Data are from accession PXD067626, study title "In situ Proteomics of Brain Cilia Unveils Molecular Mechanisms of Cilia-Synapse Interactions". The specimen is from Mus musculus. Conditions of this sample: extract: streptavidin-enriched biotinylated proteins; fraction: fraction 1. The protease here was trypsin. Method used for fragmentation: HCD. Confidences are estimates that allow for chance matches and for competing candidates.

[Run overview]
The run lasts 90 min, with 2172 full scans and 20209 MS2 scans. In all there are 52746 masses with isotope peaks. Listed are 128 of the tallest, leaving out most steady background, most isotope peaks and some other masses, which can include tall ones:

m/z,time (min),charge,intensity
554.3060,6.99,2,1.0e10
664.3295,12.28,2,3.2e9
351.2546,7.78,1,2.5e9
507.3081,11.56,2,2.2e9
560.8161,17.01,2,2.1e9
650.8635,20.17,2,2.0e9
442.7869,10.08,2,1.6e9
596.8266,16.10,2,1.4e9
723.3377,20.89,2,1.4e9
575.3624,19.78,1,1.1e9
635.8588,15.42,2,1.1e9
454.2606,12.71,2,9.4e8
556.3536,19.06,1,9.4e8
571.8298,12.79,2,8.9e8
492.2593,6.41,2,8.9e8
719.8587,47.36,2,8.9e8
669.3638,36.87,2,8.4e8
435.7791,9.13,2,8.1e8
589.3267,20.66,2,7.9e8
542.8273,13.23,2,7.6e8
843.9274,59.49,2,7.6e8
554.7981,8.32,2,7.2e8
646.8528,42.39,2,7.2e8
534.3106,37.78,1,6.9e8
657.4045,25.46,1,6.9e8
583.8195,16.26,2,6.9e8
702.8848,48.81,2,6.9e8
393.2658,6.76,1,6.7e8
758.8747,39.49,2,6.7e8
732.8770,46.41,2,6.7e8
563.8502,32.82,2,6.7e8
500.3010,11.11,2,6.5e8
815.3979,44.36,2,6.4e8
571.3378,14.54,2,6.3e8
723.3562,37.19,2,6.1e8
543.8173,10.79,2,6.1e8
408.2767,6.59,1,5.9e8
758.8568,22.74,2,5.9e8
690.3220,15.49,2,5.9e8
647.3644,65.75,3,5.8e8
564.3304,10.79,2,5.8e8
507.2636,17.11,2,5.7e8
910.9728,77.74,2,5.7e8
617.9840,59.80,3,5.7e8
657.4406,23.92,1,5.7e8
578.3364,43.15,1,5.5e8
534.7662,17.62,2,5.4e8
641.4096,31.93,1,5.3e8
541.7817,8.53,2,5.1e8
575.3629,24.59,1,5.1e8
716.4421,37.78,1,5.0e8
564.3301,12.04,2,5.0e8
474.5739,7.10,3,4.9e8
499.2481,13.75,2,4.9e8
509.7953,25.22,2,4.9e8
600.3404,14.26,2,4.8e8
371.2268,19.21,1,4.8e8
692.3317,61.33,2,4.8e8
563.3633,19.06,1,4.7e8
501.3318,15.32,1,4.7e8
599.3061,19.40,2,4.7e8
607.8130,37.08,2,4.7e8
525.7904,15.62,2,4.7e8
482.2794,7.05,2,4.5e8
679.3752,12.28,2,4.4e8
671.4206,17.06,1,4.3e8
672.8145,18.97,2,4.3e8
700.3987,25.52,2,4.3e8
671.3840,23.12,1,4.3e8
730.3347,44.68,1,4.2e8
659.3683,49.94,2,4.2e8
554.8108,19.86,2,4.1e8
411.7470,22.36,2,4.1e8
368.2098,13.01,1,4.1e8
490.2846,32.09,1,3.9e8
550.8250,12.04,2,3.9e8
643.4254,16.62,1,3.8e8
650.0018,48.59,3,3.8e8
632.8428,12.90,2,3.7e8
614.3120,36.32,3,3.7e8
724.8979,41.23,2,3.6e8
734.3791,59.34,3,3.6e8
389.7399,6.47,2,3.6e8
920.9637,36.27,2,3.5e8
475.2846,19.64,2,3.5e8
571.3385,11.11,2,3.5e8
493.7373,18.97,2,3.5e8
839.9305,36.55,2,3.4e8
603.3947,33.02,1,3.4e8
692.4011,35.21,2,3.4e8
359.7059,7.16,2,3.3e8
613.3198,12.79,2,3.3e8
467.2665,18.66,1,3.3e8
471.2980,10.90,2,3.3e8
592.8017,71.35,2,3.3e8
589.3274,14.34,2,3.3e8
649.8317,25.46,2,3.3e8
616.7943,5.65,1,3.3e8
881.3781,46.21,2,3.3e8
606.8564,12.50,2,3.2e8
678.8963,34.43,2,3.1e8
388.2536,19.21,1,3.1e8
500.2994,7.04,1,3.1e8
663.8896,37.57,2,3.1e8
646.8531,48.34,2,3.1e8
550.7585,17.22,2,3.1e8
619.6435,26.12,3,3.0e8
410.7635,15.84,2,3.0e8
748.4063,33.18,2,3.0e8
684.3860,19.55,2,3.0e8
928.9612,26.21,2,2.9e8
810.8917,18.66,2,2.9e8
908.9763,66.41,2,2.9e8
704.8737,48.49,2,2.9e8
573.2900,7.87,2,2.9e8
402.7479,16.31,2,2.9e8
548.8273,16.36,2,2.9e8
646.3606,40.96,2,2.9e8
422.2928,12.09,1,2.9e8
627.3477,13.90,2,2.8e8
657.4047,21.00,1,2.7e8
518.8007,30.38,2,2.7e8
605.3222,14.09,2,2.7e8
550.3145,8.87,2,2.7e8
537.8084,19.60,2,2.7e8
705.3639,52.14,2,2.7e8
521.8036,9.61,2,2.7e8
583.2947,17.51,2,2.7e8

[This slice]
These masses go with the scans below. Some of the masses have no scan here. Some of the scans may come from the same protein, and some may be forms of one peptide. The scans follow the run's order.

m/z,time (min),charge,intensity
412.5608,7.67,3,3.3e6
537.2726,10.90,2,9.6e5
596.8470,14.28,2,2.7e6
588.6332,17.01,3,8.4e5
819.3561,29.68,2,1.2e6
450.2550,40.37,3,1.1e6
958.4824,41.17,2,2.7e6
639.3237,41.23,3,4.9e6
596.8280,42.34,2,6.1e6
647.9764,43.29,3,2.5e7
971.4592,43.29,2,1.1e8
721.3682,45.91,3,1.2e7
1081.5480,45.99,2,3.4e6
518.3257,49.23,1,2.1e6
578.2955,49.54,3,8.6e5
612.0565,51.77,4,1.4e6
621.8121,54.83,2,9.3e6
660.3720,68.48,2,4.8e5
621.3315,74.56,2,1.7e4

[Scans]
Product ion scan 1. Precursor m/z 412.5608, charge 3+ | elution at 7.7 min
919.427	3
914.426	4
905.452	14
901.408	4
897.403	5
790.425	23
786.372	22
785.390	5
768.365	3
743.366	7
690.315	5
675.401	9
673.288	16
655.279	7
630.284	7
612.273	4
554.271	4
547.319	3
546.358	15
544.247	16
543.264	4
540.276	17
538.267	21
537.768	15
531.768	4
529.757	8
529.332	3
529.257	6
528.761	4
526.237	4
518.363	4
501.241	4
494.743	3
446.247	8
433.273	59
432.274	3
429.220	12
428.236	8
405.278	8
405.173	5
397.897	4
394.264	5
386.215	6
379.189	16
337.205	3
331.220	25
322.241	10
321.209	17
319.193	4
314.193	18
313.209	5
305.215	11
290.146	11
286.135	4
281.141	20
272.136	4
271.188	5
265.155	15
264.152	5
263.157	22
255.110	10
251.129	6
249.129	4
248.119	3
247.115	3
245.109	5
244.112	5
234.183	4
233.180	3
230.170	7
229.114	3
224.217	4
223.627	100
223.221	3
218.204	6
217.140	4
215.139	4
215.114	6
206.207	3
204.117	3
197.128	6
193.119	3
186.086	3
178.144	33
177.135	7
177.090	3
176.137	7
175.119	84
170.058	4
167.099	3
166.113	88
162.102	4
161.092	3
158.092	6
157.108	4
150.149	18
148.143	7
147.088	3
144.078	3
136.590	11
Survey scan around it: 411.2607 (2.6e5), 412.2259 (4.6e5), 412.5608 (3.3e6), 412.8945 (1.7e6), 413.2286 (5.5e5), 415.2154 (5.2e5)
What each peak is: 175.12 [y1 +R], 331.22 [y2 +R], 166.11 [y2++], 446.25 [y3 +D], 223.63 [y3++], 281.14 [y4++ +D], 690.32 [y5 +E], 433.27 [b1 +(+304.21)-Q], 546.36 [b2 +L], 675.40 [b3 +E], 790.43 [b4 +D], 905.45 [b5 +D], 157.11 [y1-H2O], 158.09 [y1-NH3], 313.21 [y2-H2O], 314.19 [y2-NH3], 428.24 [y3-H2O], 429.22 [y3-NH3], 215.11 [y3-NH3++], 543.26 [y4-H2O], 544.25 [y4-NH3], 272.14 [y4-H2O++], 673.29 [y5-NH3], 785.39 [y6-H2O], 786.37 [y6-NH3], 529.33 [b2-NH3], 405.28 [a1], 518.36 [a2], 305.22 [cleaved tag]
Peptide: (+304.21)-QLEDDRR
Certainty: 99%
Protein: Paralemmin-1 (Palm, Q9Z0P4)

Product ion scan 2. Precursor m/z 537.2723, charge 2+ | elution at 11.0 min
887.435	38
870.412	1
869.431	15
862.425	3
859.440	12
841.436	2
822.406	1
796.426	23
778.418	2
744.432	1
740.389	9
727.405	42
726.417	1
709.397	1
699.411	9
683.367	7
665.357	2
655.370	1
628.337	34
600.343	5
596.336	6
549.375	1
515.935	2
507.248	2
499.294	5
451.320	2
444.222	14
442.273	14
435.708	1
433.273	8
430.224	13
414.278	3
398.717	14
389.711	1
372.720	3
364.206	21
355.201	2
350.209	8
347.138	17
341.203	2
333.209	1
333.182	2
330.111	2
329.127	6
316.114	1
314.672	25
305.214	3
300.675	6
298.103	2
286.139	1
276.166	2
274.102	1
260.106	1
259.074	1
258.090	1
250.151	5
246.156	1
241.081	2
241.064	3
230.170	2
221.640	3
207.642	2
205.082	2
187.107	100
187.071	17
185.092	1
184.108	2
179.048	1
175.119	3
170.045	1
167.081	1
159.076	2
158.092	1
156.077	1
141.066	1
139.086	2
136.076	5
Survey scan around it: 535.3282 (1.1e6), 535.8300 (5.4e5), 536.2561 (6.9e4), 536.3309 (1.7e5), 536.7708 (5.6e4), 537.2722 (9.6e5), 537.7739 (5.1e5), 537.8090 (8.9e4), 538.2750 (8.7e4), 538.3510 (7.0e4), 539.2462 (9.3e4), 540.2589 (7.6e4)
What each peak is: 187.11 [y2 +PA], 347.14 [y3 +C(+57.02)], 442.27 [b1 +(+304.21)-H], 499.29 [b2 +G], 628.34 [b3 +E], 727.41 [b4 +V], 364.21 [b4++], 887.44 [b5 +C(+57.02)], 444.22 [b5++], 329.13 [y3-H2O], 709.40 [b4-H2O], 355.20 [b4-H2O++], 869.43 [b5-H2O], 414.28 [a1], 600.34 [a3], 699.41 [a4], 859.44 [a5], 159.08 [GE-CO internal], 187.07 [GE internal], 258.09 [C(+57.02)P internal], 260.11 [VC(+57.02) internal], 286.14 [GEV internal], 305.21 [cleaved tag]
Peptide: (+304.21)-HGEVC(+57.02)PA
Certainty: 95%
Protein: Peroxiredoxin-2 (Prdx2, Q61171) (or a close relative)

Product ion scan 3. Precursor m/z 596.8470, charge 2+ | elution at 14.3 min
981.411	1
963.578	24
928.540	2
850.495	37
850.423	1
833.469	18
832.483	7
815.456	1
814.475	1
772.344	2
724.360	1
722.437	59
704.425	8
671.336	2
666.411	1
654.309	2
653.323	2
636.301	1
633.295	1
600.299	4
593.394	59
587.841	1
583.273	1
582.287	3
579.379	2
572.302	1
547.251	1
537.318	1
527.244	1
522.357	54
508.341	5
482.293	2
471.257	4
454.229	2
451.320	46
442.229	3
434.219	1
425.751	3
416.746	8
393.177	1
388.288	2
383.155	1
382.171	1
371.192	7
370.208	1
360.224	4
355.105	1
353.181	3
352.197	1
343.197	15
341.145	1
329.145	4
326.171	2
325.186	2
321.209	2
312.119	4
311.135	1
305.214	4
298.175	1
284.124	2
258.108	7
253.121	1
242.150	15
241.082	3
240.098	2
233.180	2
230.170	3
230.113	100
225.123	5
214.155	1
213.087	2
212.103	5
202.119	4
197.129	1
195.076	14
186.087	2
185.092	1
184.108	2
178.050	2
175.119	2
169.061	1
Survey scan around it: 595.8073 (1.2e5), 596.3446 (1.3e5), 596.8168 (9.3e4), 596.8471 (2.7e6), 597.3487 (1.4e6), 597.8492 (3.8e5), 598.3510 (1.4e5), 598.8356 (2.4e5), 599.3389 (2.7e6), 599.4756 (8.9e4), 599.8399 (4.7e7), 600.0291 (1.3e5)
What each peak is: 451.32 [y1 +K(+304.21)], 522.36 [y2 +A], 593.39 [y3 +A], 722.44 [y4 +E], 850.50 [y5 +Q], 425.75 [y5++], 963.58 [y6 +I], 482.29 [y6++], 230.11 [b2 +TQ], 343.20 [b3 +I], 471.26 [b4 +Q], 600.30 [b5 +E], 671.34 [b6 +A], 704.43 [y4-H2O], 832.48 [y5-H2O], 833.47 [y5-NH3], 416.75 [y5-H2O++], 537.32 [y7-H2O++], 212.10 [b2-H2O], 213.09 [b2-NH3], 325.19 [b3-H2O], 326.17 [b3-NH3], 454.23 [b4-NH3], 582.29 [b5-H2O], 583.27 [b5-NH3], 653.32 [b6-H2O], 654.31 [b6-NH3], 724.36 [b7-H2O], 202.12 [a2], 572.30 [a5], 587.84 [parent-H2O++], 214.16 [QI-CO internal], 240.10 [QE-H2O internal], 242.15 [QI internal], 258.11 [QE internal], 311.14 [QEA-H2O internal], 329.15 [QEA internal], 353.18 [IQE-H2O internal], 370.21 [QIQ internal], 371.19 [IQE internal], 442.23 [IQEA internal], 305.21 [cleaved tag]
Peptide: TQIQEAAK(+304.21)
Certainty: 99%
Protein: Testican-2 (Spock2, Q9ER58)

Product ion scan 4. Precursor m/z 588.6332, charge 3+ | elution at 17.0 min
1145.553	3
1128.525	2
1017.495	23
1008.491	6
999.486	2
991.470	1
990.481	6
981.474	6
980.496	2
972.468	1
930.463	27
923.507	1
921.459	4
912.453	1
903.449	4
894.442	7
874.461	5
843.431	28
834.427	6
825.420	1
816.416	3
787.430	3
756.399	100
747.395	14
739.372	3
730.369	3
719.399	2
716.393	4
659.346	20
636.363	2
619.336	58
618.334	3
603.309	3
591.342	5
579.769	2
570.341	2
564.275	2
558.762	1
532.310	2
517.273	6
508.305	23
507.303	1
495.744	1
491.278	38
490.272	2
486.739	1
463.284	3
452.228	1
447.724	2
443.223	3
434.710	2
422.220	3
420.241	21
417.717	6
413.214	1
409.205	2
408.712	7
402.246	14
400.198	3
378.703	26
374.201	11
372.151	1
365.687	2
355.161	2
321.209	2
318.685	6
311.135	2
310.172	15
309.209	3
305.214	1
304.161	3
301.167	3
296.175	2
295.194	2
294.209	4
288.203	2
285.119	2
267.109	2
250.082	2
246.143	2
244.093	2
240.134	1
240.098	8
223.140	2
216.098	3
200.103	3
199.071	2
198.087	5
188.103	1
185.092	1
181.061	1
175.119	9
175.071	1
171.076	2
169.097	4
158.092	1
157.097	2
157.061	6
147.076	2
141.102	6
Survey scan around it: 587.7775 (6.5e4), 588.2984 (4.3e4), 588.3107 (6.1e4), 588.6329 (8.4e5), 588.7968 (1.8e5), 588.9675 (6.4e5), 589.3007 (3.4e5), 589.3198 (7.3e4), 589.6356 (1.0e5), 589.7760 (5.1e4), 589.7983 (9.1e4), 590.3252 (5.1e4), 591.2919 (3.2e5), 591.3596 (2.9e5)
What each peak is: 175.12 [y1 +R], 288.20 [y2 +L], 402.25 [y3 +N], 517.27 [y4 +D], 659.35 [y6 +AA], 756.40 [y7 +P], 378.70 [y7++], 843.43 [y8 +S], 422.22 [y8++], 930.46 [y9 +S], 1017.50 [y10 +S], 1145.55 [y11 +Q], 420.24 [b1 +(+304.21)-D], 491.28 [b2 +A], 619.34 [b3 +Q], 747.40 [b4 +Q], 834.43 [b5 +S], 921.46 [b6 +S], 1008.49 [b7 +S], 158.09 [y1-NH3], 739.37 [y7-NH3], 825.42 [y8-H2O], 413.21 [y8-H2O++], 912.45 [y9-H2O], 999.49 [y10-H2O], 1128.53 [y11-NH3], 564.28 [y11-H2O++], 730.37 [b4-NH3], 816.42 [b5-H2O], 903.45 [b6-H2O], 990.48 [b7-H2O], 991.47 [b7-NH3], 463.28 [a2], 591.34 [a3], 719.40 [a4], 980.50 [a7], 141.10 [PA-CO internal], 147.08 [SS-CO internal], 157.06 [SS-H2O internal], 157.10 [SP-CO internal], 169.10 [PA internal], 175.07 [SS internal], 185.09 [SP internal], 188.10 [QS-CO internal], 198.09 [QS-H2O internal], 200.10 [AQ internal], 216.10 [QS internal], 240.13 [PAA internal], 355.16 [PAAD internal], 372.15 [AADN internal], 305.21 [cleaved tag]
Peptide: (+304.21)-DAQQSSSPAADNLR
Certainty: 99%
Protein: Ubiquitin conjugation factor E4 (Ube4a, G3X9Y5)

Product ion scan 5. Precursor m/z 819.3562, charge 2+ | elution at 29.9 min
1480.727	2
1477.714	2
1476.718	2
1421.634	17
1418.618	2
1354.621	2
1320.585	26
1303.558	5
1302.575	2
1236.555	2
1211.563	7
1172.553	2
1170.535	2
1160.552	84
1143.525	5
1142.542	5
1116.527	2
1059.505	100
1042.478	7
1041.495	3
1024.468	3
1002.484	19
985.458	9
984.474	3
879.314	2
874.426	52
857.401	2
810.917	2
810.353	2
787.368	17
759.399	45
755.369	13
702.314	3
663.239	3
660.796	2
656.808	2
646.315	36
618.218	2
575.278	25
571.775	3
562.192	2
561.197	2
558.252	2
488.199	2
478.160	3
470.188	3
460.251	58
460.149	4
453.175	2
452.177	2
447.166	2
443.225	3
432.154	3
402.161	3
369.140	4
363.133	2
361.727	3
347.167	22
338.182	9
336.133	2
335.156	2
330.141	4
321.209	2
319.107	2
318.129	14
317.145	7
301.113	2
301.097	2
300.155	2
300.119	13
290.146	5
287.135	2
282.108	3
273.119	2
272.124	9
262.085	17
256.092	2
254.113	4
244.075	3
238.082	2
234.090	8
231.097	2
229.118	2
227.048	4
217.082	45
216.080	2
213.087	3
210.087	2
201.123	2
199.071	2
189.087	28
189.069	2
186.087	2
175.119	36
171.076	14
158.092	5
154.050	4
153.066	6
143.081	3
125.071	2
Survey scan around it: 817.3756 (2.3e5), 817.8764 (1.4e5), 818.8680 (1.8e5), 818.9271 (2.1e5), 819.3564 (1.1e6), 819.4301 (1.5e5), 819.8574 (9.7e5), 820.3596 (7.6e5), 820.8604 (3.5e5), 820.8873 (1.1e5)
What each peak is: 175.12 [y1 +R], 290.15 [y2 +D], 347.17 [y3 +G], 460.25 [y4 +L], 575.28 [y5 +D], 646.32 [y6 +A], 759.40 [y7 +L], 874.43 [y8 +D], 1002.48 [y9 +Q], 1059.51 [y10 +G], 1160.55 [y11 +T], 1320.59 [y12 +C(+57.02)], 660.80 [y12++], 1421.63 [y13 +T], 217.08 [b2 +SE], 318.13 [b3 +T], 478.16 [b4 +C(+57.02)], 879.31 [b8], 158.09 [y1-NH3], 273.12 [y2-NH3], 330.14 [y3-NH3], 443.23 [y4-NH3], 558.25 [y5-NH3], 857.40 [y8-NH3], 984.47 [y9-H2O], 985.46 [y9-NH3], 1041.50 [y10-H2O], 1042.48 [y10-NH3], 1142.54 [y11-H2O], 1143.53 [y11-NH3], 571.78 [y11-H2O++], 1302.58 [y12-H2O], 1303.56 [y12-NH3], 702.31 [y13-H2O++], 199.07 [b2-H2O], 300.12 [b3-H2O], 460.15 [b4-H2O], 561.20 [b5-H2O], 618.22 [b6-H2O], 189.09 [a2], 810.35 [parent-H2O++], 186.09 [GQ internal], 201.12 [DL-CO internal], 213.09 [ET-H2O internal], 229.12 [DL internal], 231.10 [ET internal], 234.09 [TC(+57.02)-CO internal], 244.08 [TC(+57.02)-H2O internal], 262.09 [TC(+57.02) internal], 287.14 [TGQ internal], 300.16 [DLA internal], 301.10 [C(+57.02)TG-H2O internal], 301.11 [GQD internal], 319.11 [C(+57.02)TG internal], 363.13 [TC(+57.02)T internal], 402.16 [TGQD internal], 447.17 [C(+57.02)TGQ internal]
Peptide: SETC(+57.02)TGQDLADLGDR
Certainty: 99%
Protein: Testican-2 (Spock2, Q9ER58)

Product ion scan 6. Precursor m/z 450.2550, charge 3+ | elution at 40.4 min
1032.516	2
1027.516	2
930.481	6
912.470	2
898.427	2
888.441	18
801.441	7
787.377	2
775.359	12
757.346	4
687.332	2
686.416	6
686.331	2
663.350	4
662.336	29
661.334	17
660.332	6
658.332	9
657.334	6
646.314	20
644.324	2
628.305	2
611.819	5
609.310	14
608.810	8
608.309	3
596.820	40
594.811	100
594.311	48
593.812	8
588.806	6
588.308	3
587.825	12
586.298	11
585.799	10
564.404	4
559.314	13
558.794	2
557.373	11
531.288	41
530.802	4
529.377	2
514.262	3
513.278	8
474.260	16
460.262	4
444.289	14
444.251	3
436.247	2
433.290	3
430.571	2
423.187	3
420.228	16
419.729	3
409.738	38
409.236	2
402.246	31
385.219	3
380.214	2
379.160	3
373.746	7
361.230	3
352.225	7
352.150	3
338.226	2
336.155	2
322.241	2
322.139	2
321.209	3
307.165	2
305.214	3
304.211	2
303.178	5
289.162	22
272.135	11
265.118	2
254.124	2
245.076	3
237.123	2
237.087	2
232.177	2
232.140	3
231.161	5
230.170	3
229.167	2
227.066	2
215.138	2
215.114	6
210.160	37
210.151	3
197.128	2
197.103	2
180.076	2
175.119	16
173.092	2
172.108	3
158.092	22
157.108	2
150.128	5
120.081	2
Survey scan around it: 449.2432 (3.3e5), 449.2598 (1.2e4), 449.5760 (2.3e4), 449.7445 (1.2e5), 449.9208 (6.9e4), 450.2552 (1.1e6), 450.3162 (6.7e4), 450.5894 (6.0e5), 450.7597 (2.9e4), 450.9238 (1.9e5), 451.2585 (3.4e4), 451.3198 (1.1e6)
What each peak is: 175.12 [y1 +R], 232.14 [y2 +G], 289.16 [y3 +G], 402.25 [y4 +L], 531.29 [y5 +E], 646.31 [y6 +D], 775.36 [y7 +E], 888.44 [y8 +L], 231.16 [b1++ +(+304.21)-R], 352.23 [b3++ +LE], 409.74 [b4++ +D], 474.26 [b5++ +E], 530.80 [b6++ +L], 559.31 [b7++ +G], 587.83 [b8++ +G], 157.11 [y1-H2O], 158.09 [y1-NH3], 215.11 [y2-NH3], 272.14 [y3-NH3], 385.22 [y4-NH3], 513.28 [y5-H2O], 514.26 [y5-NH3], 628.31 [y6-H2O], 757.35 [y7-H2O], 557.37 [b2-NH3], 686.42 [b3-NH3], 801.44 [b4-NH3], 930.48 [b5-NH3], 444.25 [parent-H2O+++], 227.07 [ED-H2O internal], 245.08 [ED internal], 305.21 [cleaved tag]
Peptide: (+304.21)-RLEDELGGR
Certainty: 99%
Protein: Vacuolar protein sorting-associated protein 16 homolog (Vps16, Q920Q4)

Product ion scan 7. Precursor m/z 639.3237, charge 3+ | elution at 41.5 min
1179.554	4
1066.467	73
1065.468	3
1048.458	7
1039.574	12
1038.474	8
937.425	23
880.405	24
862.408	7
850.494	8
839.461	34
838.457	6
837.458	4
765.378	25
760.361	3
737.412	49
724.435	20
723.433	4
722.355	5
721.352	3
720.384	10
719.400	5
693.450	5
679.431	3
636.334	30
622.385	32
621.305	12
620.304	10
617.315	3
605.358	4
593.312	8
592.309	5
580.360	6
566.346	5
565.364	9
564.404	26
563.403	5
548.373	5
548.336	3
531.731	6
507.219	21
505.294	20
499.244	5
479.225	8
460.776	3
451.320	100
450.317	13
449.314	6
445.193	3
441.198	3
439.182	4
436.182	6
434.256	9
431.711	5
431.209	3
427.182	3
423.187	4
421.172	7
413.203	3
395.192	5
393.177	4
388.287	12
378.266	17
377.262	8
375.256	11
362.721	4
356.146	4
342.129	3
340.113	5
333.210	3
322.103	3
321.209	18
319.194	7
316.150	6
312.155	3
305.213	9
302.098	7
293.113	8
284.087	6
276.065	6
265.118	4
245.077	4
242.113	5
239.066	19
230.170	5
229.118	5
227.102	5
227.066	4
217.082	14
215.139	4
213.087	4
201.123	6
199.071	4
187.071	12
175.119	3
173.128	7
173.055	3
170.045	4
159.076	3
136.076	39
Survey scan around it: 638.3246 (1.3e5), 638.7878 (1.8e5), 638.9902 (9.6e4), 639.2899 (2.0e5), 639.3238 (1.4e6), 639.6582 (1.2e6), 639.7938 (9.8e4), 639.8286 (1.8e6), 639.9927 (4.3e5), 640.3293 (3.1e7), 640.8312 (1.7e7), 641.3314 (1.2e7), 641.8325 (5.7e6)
What each peak is: 451.32 [y1 +K(+304.21)], 565.36 [y2 +N], 622.39 [y3 +G], 737.41 [y4 +D], 850.49 [y5 +I], 434.26 [b1 +(+304.21)-E], 505.29 [b2 +A], 636.33 [b3 +M], 765.38 [b4 +E], 880.41 [b5 +D], 937.43 [b6 +G], 1066.47 [b7 +E], 1179.55 [b8 +I], 548.34 [y2-NH3], 605.36 [y3-NH3], 719.40 [y4-H2O], 720.38 [y4-NH3], 1048.46 [b7-H2O], 1038.47 [a7], 159.08 [GE-CO internal], 173.06 [DG internal], 187.07 [GE internal], 201.12 [ID-CO internal], 217.08 [ED-CO internal], 227.07 [ED-H2O internal], 229.12 [ID internal], 245.08 [ED internal], 284.09 [EDG-H2O internal], 302.10 [EDG internal], 305.21 [cleaved tag]
Peptide: (+304.21)-EAMEDGEIDGNK(+304.21)
Certainty: 99%
Protein: Nucleolin (Ncl, P09405)

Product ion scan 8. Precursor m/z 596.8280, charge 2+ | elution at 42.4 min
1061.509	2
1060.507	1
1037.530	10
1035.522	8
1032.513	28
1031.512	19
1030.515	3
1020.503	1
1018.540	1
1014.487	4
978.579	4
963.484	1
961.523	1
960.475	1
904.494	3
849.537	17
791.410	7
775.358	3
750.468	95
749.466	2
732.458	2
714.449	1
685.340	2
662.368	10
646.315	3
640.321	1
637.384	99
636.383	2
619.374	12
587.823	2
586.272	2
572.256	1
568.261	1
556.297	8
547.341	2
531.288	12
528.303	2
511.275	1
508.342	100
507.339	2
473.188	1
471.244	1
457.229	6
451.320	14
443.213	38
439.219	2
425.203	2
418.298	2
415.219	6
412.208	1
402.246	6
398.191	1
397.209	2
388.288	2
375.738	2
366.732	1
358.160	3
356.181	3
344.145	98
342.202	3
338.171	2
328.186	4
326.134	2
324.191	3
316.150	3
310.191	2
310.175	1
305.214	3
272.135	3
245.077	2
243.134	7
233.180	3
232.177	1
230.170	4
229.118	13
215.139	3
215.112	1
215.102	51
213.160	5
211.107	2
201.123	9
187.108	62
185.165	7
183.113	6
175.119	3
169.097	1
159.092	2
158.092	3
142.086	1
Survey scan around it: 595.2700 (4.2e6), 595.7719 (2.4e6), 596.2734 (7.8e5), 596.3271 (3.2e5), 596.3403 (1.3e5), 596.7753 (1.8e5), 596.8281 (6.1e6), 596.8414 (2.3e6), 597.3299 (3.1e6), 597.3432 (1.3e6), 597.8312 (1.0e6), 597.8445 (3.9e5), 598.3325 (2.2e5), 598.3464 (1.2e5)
Compared with scan 6, this peptide measures about 156.10 Da lighter. Shared peaks include that scan's y1, y4, y5, y6 and y7.
What each peak is: 175.12 [y1 +R], 402.25 [y4 +LGG], 531.29 [y5 +E], 646.32 [y6 +D], 775.36 [y7 +E], 418.30 [b1 +(+304.21)-L], 547.34 [b2 +E], 662.37 [b3 +D], 791.41 [b4 +E], 904.49 [b5 +L], 961.52 [b6 +G], 1018.54 [b7 +G], 158.09 [y1-NH3], 215.11 [y2-NH3], 272.14 [y3-NH3], 587.82 [parent-H2O++], 305.21 [cleaved tag]
Peptide: (+304.21)-LEDELGGR
Certainty: 80%
Not ruled out: (+304.21)-LEDELNR (prob. 10%)
The evidence is split between these peptides.
Protein: Vacuolar protein sorting-associated protein 16 homolog (Vps16, Q920Q4), if the peptide is right

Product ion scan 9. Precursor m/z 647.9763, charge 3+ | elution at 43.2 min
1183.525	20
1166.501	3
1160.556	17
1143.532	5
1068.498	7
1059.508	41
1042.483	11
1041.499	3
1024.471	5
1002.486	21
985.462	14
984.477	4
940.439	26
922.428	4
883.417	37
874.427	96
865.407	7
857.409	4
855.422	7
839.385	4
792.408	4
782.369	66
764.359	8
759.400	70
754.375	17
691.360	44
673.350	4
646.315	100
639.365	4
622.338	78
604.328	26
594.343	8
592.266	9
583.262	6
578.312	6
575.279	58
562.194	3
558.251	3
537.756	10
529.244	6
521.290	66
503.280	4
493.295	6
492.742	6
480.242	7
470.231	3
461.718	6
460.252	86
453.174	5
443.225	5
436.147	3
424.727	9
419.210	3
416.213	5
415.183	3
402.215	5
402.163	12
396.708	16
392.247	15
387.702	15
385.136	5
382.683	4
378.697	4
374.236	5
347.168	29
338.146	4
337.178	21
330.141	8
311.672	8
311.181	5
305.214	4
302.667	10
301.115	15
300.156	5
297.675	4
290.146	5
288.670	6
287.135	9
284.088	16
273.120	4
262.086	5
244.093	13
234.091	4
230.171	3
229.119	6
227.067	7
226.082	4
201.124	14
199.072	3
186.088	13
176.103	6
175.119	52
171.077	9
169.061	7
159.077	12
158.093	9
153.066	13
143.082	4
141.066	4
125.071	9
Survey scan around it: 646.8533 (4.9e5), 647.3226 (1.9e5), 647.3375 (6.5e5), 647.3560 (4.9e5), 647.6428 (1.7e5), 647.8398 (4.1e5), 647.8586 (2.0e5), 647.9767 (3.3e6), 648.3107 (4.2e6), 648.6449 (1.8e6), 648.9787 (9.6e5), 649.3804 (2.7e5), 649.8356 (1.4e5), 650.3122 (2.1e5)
Relative to scan 5, the neutral mass is about 304.21 Da heavier. Recurring here: that scan's y4, y5, y6, y7, y8, y9, y10 and y11. Moved by the same mass: that scan's b2 to 521.29, b3 to 622.34, b4 to 782.37, b8 to 1183.53.
What each peak is: 175.12 [y1 +R], 290.15 [y2 +D], 347.17 [y3 +G], 460.25 [y4 +L], 575.28 [y5 +D], 646.32 [y6 +A], 759.40 [y7 +L], 874.43 [y8 +D], 1002.49 [y9 +Q], 1059.51 [y10 +G], 1160.56 [y11 +T], 392.25 [b1 +(+304.21)-S], 521.29 [b2 +E], 622.34 [b3 +T], 782.37 [b4 +C(+57.02)], 883.42 [b5 +T], 940.44 [b6 +G], 1068.50 [b7 +Q], 1183.53 [b8 +D], 158.09 [y1-NH3], 273.12 [y2-NH3], 330.14 [y3-NH3], 443.23 [y4-NH3], 558.25 [y5-NH3], 857.41 [y8-NH3], 984.48 [y9-H2O], 985.46 [y9-NH3], 492.74 [y9-H2O++], 1041.50 [y10-H2O], 1042.48 [y10-NH3], 1143.53 [y11-NH3], 503.28 [b2-H2O], 604.33 [b3-H2O], 764.36 [b4-H2O], 865.41 [b5-H2O], 922.43 [b6-H2O], 1166.50 [b8-NH3], 493.30 [a2], 594.34 [a3], 754.38 [a4], 855.42 [a5], 141.07 [TG-H2O internal], 159.08 [TG internal], 186.09 [GQ internal], 201.12 [DL-CO internal], 229.12 [DL internal], 234.09 [TC(+57.02)-CO internal], 244.09 [QD internal], 262.09 [TC(+57.02) internal], 287.14 [TGQ internal], 300.16 [DLA internal], 301.12 [GQD internal], 402.16 [TGQD internal], 415.18 [DLAD internal], 305.21 [cleaved tag]
Peptide: (+304.21)-SETC(+57.02)TGQDLADLGDR
Certainty: 99%
Protein: Testican-2 (Spock2, Q9ER58)

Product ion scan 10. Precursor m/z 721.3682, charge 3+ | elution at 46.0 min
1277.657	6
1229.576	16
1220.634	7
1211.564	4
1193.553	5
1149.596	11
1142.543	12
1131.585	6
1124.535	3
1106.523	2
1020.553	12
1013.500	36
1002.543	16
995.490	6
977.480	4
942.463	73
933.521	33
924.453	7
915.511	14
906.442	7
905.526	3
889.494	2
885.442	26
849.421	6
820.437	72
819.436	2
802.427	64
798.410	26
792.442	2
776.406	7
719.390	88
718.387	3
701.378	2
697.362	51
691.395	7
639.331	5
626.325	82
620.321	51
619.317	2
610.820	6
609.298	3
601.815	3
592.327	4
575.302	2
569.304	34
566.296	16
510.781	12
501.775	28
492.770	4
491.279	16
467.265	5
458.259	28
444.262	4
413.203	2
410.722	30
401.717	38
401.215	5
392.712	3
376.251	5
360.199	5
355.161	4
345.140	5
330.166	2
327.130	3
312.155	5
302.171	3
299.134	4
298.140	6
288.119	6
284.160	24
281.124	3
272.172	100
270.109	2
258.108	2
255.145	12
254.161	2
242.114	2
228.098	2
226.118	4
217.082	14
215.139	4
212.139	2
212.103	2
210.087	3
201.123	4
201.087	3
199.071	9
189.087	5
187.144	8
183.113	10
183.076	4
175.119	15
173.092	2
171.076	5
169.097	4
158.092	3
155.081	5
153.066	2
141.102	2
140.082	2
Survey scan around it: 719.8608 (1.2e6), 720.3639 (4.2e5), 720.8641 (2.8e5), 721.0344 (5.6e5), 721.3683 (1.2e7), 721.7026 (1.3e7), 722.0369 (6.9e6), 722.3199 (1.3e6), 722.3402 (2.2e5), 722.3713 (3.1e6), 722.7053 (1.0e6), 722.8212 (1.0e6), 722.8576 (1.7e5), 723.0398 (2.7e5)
What each peak is: 175.12 [y1 +R], 272.17 [y2 +P], 401.22 [y3 +E], 569.30 [y5 +PA], 626.33 [y6 +G], 697.36 [y7 +A], 798.41 [y8 +T], 885.44 [y9 +S], 942.46 [y10 +G], 1013.50 [y11 +A], 1142.54 [y12 +E], 1229.58 [y13 +S], 376.25 [b1 +(+304.21)-A], 491.28 [b2 +D], 620.32 [b3 +E], 719.39 [b4 +V], 820.44 [b5 +T], 933.52 [b6 +L], 1020.55 [b7 +S], 1149.60 [b8 +E], 1220.63 [b9 +A], 1277.66 [b10 +G], 158.09 [y1-NH3], 254.16 [y2-H2O], 255.15 [y2-NH3], 609.30 [y6-NH3], 924.45 [y10-H2O], 995.49 [y11-H2O], 1124.54 [y12-H2O], 1211.56 [y13-H2O], 701.38 [b4-H2O], 802.43 [b5-H2O], 915.51 [b6-H2O], 1002.54 [b7-H2O], 1131.59 [b8-H2O], 592.33 [a3], 691.40 [a4], 792.44 [a5], 905.53 [a6], 141.10 [PA-CO internal], 155.08 [GP internal], 169.10 [PA internal], 171.08 [ST-H2O internal], 173.09 [TA internal], 183.08 [EA-H2O internal], 183.11 [VT-H2O internal], 187.14 [TL-CO internal], 189.09 [ST internal], 199.07 [SE-H2O internal], 201.09 [EA internal], 201.12 [VT internal], 215.14 [TL internal], 217.08 [SE internal], 226.12 [AGP internal], 258.11 [EAG internal], 270.11 [SEA-H2O internal], 284.16 [TLS-H2O internal], 288.12 [SEA internal], 298.14 [PAE internal], 302.17 [TLS internal], 312.16 [EVT-H2O internal], 330.17 [EVT internal], 345.14 [SEAG internal], 355.16 [GPAE internal]
Peptide: (+304.21)-ADEVTLSEAGSTAGPAEPR
Certainty: 99%
Protein: Paralemmin-1 (Palm, Q9Z0P4)

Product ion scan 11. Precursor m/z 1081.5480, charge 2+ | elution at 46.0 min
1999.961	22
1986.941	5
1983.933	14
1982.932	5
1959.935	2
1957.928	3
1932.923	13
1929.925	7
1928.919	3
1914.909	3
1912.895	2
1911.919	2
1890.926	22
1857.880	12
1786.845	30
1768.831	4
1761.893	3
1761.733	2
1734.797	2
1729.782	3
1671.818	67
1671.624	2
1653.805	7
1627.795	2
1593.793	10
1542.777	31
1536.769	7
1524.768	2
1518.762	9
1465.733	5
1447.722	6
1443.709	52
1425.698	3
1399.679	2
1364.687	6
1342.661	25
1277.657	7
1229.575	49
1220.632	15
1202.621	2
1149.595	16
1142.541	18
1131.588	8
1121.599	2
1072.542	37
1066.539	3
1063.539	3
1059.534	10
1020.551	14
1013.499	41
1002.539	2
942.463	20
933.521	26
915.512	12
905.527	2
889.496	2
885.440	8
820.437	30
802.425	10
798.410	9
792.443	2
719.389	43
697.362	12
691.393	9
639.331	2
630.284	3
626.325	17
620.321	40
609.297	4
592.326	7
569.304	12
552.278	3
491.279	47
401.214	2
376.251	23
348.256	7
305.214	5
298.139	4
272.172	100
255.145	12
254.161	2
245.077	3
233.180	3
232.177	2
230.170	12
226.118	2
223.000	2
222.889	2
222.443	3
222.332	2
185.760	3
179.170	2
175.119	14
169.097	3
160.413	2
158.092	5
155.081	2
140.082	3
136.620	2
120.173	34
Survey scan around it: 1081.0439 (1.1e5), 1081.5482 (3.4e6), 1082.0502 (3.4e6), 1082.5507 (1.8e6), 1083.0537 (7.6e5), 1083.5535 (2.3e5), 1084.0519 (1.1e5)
Same neutral mass as scan 10, in a different charge state and at about the same time. The peaks in common include scan 10's y6, y7, y8, y9, y10, y11, y12 and y13.
What each peak is: 175.12 [y1 +R], 272.17 [y2 +P], 401.21 [y3 +E], 569.30 [y5 +PA], 626.33 [y6 +G], 697.36 [y7 +A], 798.41 [y8 +T], 885.44 [y9 +S], 942.46 [y10 +G], 1013.50 [y11 +A], 1142.54 [y12 +E], 1229.58 [y13 +S], 1342.66 [y14 +L], 1443.71 [y15 +T], 1542.78 [y16 +V], 1671.82 [y17 +E], 1786.85 [y18 +D], 376.25 [b1 +(+304.21)-A], 491.28 [b2 +D], 620.32 [b3 +E], 719.39 [b4 +V], 820.44 [b5 +T], 933.52 [b6 +L], 1020.55 [b7 +S], 1149.60 [b8 +E], 1220.63 [b9 +A], 1277.66 [b10 +G], 1364.69 [b11 +S], 1465.73 [b12 +T], 1536.77 [b13 +A], 1593.79 [b14 +G], 1761.89 [b16 +PA], 1890.93 [b17 +E], 158.09 [y1-NH3], 254.16 [y2-H2O], 255.15 [y2-NH3], 552.28 [y5-NH3], 609.30 [y6-NH3], 1425.70 [y15-H2O], 1524.77 [y16-H2O], 1653.81 [y17-H2O], 1768.83 [y18-H2O], 802.43 [b5-H2O], 915.51 [b6-H2O], 1002.54 [b7-H2O], 1131.59 [b8-H2O], 1202.62 [b9-H2O], 1447.72 [b12-H2O], 1518.76 [b13-H2O], 348.26 [a1], 592.33 [a3], 691.39 [a4], 792.44 [a5], 905.53 [a6], 1121.60 [a8], 1072.54 [parent-H2O++], 155.08 [GP internal], 169.10 [PA internal], 226.12 [AGP internal], 245.08 [DE internal], 298.14 [PAE internal], 305.21 [cleaved tag]
Peptide: (+304.21)-ADEVTLSEAGSTAGPAEPR
Certainty: 99%
Protein: Paralemmin-1 (Palm, Q9Z0P4)

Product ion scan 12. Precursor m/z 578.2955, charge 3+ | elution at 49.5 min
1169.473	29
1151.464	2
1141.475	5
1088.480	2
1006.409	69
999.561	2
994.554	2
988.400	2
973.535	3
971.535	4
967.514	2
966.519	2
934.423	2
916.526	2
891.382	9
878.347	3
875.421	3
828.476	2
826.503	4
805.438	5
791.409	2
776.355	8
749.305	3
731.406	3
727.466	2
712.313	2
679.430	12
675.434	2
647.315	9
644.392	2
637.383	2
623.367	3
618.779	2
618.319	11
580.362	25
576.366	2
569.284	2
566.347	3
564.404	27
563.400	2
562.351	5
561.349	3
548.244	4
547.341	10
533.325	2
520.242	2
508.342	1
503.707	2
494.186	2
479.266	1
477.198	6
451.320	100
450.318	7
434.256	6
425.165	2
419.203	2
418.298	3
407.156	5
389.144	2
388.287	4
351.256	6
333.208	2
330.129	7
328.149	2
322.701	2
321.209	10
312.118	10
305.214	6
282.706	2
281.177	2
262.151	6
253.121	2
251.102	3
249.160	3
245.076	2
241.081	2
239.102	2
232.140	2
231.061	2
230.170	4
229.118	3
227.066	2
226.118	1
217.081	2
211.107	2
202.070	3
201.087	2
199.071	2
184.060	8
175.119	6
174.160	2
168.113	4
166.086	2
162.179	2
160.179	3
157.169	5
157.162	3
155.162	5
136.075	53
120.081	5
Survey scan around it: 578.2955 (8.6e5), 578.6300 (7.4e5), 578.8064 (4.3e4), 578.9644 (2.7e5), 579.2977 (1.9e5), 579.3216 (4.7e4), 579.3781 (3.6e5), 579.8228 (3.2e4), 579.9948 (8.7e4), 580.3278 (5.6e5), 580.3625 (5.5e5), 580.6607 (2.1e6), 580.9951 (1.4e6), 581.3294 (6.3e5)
What each peak is: 451.32 [y1 +K(+304.21)], 564.40 [y2 +I], 282.71 [y2++], 727.47 [y3 +Y], 479.27 [y5++ +DD], 419.20 [b3 +FRD], 548.24 [b4 +E], 647.32 [b5 +V], 776.36 [b6 +E], 891.38 [b7 +D], 1006.41 [b8 +D], 503.71 [b8++], 1169.47 [b9 +Y], 988.40 [b8-H2O], 1151.46 [b9-H2O], 1141.48 [a9], 211.11 [EV-H2O internal], 217.08 [DE-CO internal], 227.07 [DE-H2O internal], 229.12 [EV internal], 231.06 [DD internal], 245.08 [DE internal], 120.08 [Imm-F], 136.08 [Imm-Y], 305.21 [cleaved tag]
Peptide: FRDEVEDDYIK(+304.21)
Certainty: 99%
Protein: Testican-2 (Spock2, Q9ER58)

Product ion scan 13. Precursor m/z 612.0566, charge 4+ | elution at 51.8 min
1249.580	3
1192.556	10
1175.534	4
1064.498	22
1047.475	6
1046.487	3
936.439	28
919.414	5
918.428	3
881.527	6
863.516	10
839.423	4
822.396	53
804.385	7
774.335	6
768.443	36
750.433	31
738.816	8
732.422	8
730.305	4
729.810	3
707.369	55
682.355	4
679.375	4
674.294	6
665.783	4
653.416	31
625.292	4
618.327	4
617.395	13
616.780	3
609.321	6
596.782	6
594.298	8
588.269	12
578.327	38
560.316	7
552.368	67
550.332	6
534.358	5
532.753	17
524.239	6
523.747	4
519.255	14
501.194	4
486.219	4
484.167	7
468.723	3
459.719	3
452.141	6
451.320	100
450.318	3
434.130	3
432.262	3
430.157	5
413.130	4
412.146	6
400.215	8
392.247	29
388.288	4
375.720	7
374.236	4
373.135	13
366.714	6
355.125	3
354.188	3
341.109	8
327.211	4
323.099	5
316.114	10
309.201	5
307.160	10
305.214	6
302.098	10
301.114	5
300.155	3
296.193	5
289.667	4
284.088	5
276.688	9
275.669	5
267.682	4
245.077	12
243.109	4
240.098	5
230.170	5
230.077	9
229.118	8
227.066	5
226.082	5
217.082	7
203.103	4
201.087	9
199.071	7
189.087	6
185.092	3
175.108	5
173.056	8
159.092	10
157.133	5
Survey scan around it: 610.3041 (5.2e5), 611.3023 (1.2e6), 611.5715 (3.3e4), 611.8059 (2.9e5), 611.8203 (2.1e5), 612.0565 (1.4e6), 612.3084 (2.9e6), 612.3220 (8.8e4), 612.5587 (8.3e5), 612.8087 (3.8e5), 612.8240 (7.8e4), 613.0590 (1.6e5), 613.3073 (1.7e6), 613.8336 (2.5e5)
What each peak is: 451.32 [y1 +K(+304.21)], 552.37 [y2 +T], 276.69 [y2++], 653.42 [y3 +T], 327.21 [y3++], 768.44 [y4 +D], 881.53 [y5 +L], 392.25 [b1 +(+304.21)-S], 578.33 [b2 +W], 707.37 [b3 +E], 822.40 [b4 +D], 936.44 [b5 +N], 1064.50 [b6 +Q], 1192.56 [b7 +Q], 1249.58 [b8 +G], 534.36 [y2-H2O], 267.68 [y2-H2O++], 750.43 [y4-H2O], 375.72 [y4-H2O++], 863.52 [y5-H2O], 432.26 [y5-H2O++], 618.33 [y9-H2O++], 682.36 [y10-H2O++], 560.32 [b2-H2O], 804.39 [b4-H2O], 918.43 [b5-H2O], 919.41 [b5-NH3], 1046.49 [b6-H2O], 1047.48 [b6-NH3], 1175.53 [b7-NH3], 550.33 [a2], 679.38 [a3], 173.06 [GD internal], 175.11 [TT-CO internal], 185.09 [TT-H2O internal], 189.09 [DT-CO internal], 199.07 [DT-H2O internal], 201.09 [EA internal], 203.10 [TT internal], 217.08 [DT internal], 227.07 [ED-H2O internal], 229.12 [LD internal], 230.08 [DN internal], 243.11 [NQ internal], 245.08 [ED internal], 284.09 [GDE-H2O internal], 300.16 [ALD internal], 301.11 [QGD internal], 302.10 [GDE internal], 316.11 [DEA internal], 373.14 [GDEA internal], 430.16 [QGDE internal], 159.09 [Imm-W], 305.21 [cleaved tag]
Peptide: (+304.21)-SWEDNQQGDEALDTTK(+304.21)
Certainty: 99%
Protein: Testican-2 (Spock2, Q9ER58)

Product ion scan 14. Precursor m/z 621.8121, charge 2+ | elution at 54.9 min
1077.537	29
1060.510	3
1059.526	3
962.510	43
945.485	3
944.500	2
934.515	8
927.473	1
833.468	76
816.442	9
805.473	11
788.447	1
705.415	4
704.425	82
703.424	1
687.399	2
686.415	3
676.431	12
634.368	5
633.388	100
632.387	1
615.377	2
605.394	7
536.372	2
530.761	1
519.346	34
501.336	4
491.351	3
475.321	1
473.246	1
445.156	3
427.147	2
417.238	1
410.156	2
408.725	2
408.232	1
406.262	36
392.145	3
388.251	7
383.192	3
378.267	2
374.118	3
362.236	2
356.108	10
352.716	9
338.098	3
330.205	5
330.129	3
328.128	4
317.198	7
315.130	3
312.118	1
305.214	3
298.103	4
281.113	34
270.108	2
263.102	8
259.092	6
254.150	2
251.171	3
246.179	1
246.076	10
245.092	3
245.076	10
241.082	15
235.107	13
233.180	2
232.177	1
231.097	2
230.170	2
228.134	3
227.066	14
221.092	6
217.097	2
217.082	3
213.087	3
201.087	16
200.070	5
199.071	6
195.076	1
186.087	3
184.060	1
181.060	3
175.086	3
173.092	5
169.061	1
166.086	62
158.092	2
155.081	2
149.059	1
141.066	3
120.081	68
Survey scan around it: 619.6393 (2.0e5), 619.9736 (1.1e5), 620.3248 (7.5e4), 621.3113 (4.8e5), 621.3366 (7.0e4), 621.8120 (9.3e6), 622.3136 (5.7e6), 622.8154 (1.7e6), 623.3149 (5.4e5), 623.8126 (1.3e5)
What each peak is: 166.09 [y1 +F], 281.11 [y2 +D], 410.16 [y3 +E], 406.26 [b1 +(+304.21)-T], 519.35 [b2 +L], 633.39 [b3 +N], 704.43 [b4 +A], 833.47 [b5 +E], 962.51 [b6 +E], 1077.54 [b7 +D], 263.10 [y2-H2O], 392.15 [y3-H2O], 501.34 [b2-H2O], 615.38 [b3-H2O], 686.42 [b4-H2O], 687.40 [b4-NH3], 816.44 [b5-NH3], 944.50 [b6-H2O], 945.49 [b6-NH3], 1059.53 [b7-H2O], 1060.51 [b7-NH3], 378.27 [a1], 491.35 [a2], 605.39 [a3], 676.43 [a4], 805.47 [a5], 934.52 [a6], 158.09 [NA-CO internal], 173.09 [AE-CO internal], 186.09 [NA internal], 201.09 [AE internal], 217.08 [ED-CO internal], 227.07 [ED-H2O internal], 228.13 [LN internal], 231.10 [EE-CO internal], 241.08 [EE-H2O internal], 245.08 [ED internal], 259.09 [EE internal], 312.12 [AEE-H2O internal], 315.13 [NAE internal], 330.13 [AEE internal], 356.11 [EED-H2O internal], 374.12 [EED internal], 445.16 [AEED internal], 120.08 [Imm-F], 305.21 [cleaved tag]
Peptide: (+304.21)-TLNAEEDF
Certainty: 99%
Protein: Threonine--tRNA ligase 2, cytoplasmic (Tars3, Q8BLY2)

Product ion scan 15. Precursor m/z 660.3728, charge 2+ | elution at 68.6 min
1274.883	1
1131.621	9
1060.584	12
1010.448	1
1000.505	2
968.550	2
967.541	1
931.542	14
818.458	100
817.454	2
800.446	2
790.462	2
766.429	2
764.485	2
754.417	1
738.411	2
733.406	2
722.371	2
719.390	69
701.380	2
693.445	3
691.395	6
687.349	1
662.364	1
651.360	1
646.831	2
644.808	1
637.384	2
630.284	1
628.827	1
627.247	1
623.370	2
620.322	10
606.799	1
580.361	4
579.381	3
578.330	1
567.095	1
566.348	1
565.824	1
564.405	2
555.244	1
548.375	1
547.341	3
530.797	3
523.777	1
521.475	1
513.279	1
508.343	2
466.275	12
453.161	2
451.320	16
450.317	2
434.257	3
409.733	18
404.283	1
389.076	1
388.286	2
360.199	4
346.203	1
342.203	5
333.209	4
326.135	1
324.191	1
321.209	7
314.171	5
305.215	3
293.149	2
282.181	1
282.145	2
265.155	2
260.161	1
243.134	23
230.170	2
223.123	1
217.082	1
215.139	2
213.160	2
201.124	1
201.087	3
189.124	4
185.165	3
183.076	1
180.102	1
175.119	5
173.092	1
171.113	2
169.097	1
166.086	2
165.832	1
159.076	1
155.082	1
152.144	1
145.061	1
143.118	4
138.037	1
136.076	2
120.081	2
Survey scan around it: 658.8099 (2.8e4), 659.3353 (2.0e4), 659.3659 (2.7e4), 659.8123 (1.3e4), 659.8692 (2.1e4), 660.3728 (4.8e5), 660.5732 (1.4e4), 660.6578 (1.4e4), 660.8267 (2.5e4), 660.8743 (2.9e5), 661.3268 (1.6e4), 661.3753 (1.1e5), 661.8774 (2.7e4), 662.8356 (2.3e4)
What each peak is: 189.12 [y2 +VA], 260.16 [y3 +A], 434.26 [b1 +(+304.21)-E], 620.32 [b3 +EG], 719.39 [b4 +V], 818.46 [b5 +V], 931.54 [b6 +L], 1060.58 [b7 +E], 1131.62 [b8 +A], 171.11 [y2-H2O], 701.38 [b4-H2O], 800.45 [b5-H2O], 691.40 [a4], 790.46 [a5], 173.09 [EA-CO internal], 183.08 [EA-H2O internal], 185.17 [VL-CO internal], 201.09 [EA internal], 213.16 [VL internal], 215.14 [LE-CO internal], 243.13 [LE internal], 314.17 [LEA internal], 324.19 [VLE-H2O internal], 342.20 [VLE internal], 305.22 [cleaved tag]
Peptide: (+304.21)-EEGVVLEAVA
Certainty: 99%
Protein: Immunoglobulin superfamily member 8 (Igsf8, Q8R366)

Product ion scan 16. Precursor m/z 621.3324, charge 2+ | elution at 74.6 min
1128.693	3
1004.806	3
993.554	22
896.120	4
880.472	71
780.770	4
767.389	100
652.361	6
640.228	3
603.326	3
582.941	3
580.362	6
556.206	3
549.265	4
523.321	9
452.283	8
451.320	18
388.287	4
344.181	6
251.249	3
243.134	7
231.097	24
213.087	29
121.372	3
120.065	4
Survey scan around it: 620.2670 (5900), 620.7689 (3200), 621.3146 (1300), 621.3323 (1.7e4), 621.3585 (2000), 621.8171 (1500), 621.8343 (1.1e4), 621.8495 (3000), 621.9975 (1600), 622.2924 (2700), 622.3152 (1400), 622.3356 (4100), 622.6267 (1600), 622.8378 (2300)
What each peak is: 120.07 [y1 +T], 452.28 [b1 +(+304.21)-F], 523.32 [b2 +A], 652.36 [b3 +E], 767.39 [b4 +D], 880.47 [b5 +I], 993.55 [b6 +L], 231.10 [y2-H2O], 344.18 [y3-H2O], 243.13 [LE internal]
Peptide: (+304.21)-FAEDILET
Certainty: 99%
Protein: Ubiquitin conjugation factor E4 (Ube4a, G3X9Y5)

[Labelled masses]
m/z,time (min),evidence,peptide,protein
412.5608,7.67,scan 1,(+304.21)-QLEDDRR,Palm
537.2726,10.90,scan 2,(+304.21)-HGEVC(+57.02)PA,Prdx2 (or a close relative)
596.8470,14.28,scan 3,TQIQEAAK(+304.21),Spock2
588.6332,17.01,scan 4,(+304.21)-DAQQSSSPAADNLR,Ube4a
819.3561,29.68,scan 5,SETC(+57.02)TGQDLADLGDR,Spock2
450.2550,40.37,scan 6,(+304.21)-RLEDELGGR,Vps16
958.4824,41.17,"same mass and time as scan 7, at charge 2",(+304.21)-EAMEDGEIDGNK(+304.21),Ncl
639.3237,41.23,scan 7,(+304.21)-EAMEDGEIDGNK(+304.21),Ncl
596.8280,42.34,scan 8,(+304.21)-LEDELGGR (uncertain),"Vps16, if the peptide is right"
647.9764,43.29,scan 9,(+304.21)-SETC(+57.02)TGQDLADLGDR,Spock2
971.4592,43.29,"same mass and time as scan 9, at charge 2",(+304.21)-SETC(+57.02)TGQDLADLGDR,Spock2
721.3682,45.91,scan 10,(+304.21)-ADEVTLSEAGSTAGPAEPR,Palm
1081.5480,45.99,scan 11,(+304.21)-ADEVTLSEAGSTAGPAEPR,Palm
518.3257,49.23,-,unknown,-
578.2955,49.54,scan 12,FRDEVEDDYIK(+304.21),Spock2
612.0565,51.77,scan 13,(+304.21)-SWEDNQQGDEALDTTK(+304.21),Spock2
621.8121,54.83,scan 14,(+304.21)-TLNAEEDF,Tars3
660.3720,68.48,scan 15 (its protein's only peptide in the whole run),(+304.21)-EEGVVLEAVA,Igsf8 (rests on one peptide)
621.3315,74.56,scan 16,(+304.21)-FAEDILET,Ube4a

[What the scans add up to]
- Scans 1, 10 and 11: 2 peptides of Paralemmin-1 (Palm, Q9Z0P4). These scans cover residues 34-40 and 238-256 of its 383 residues.
- Scans 3, 5, 9, 12 and 13: 4 peptides of Testican-2 (Spock2, Q9ER58). These scans cover residues 61-87, 196-210 and 319-326 of its 423 residues.
- Scans 4 and 16: 2 peptides of Ubiquitin conjugation factor E4 (Ube4a, G3X9Y5). These scans cover residues 564-577 and 661-668 of its 1085 residues.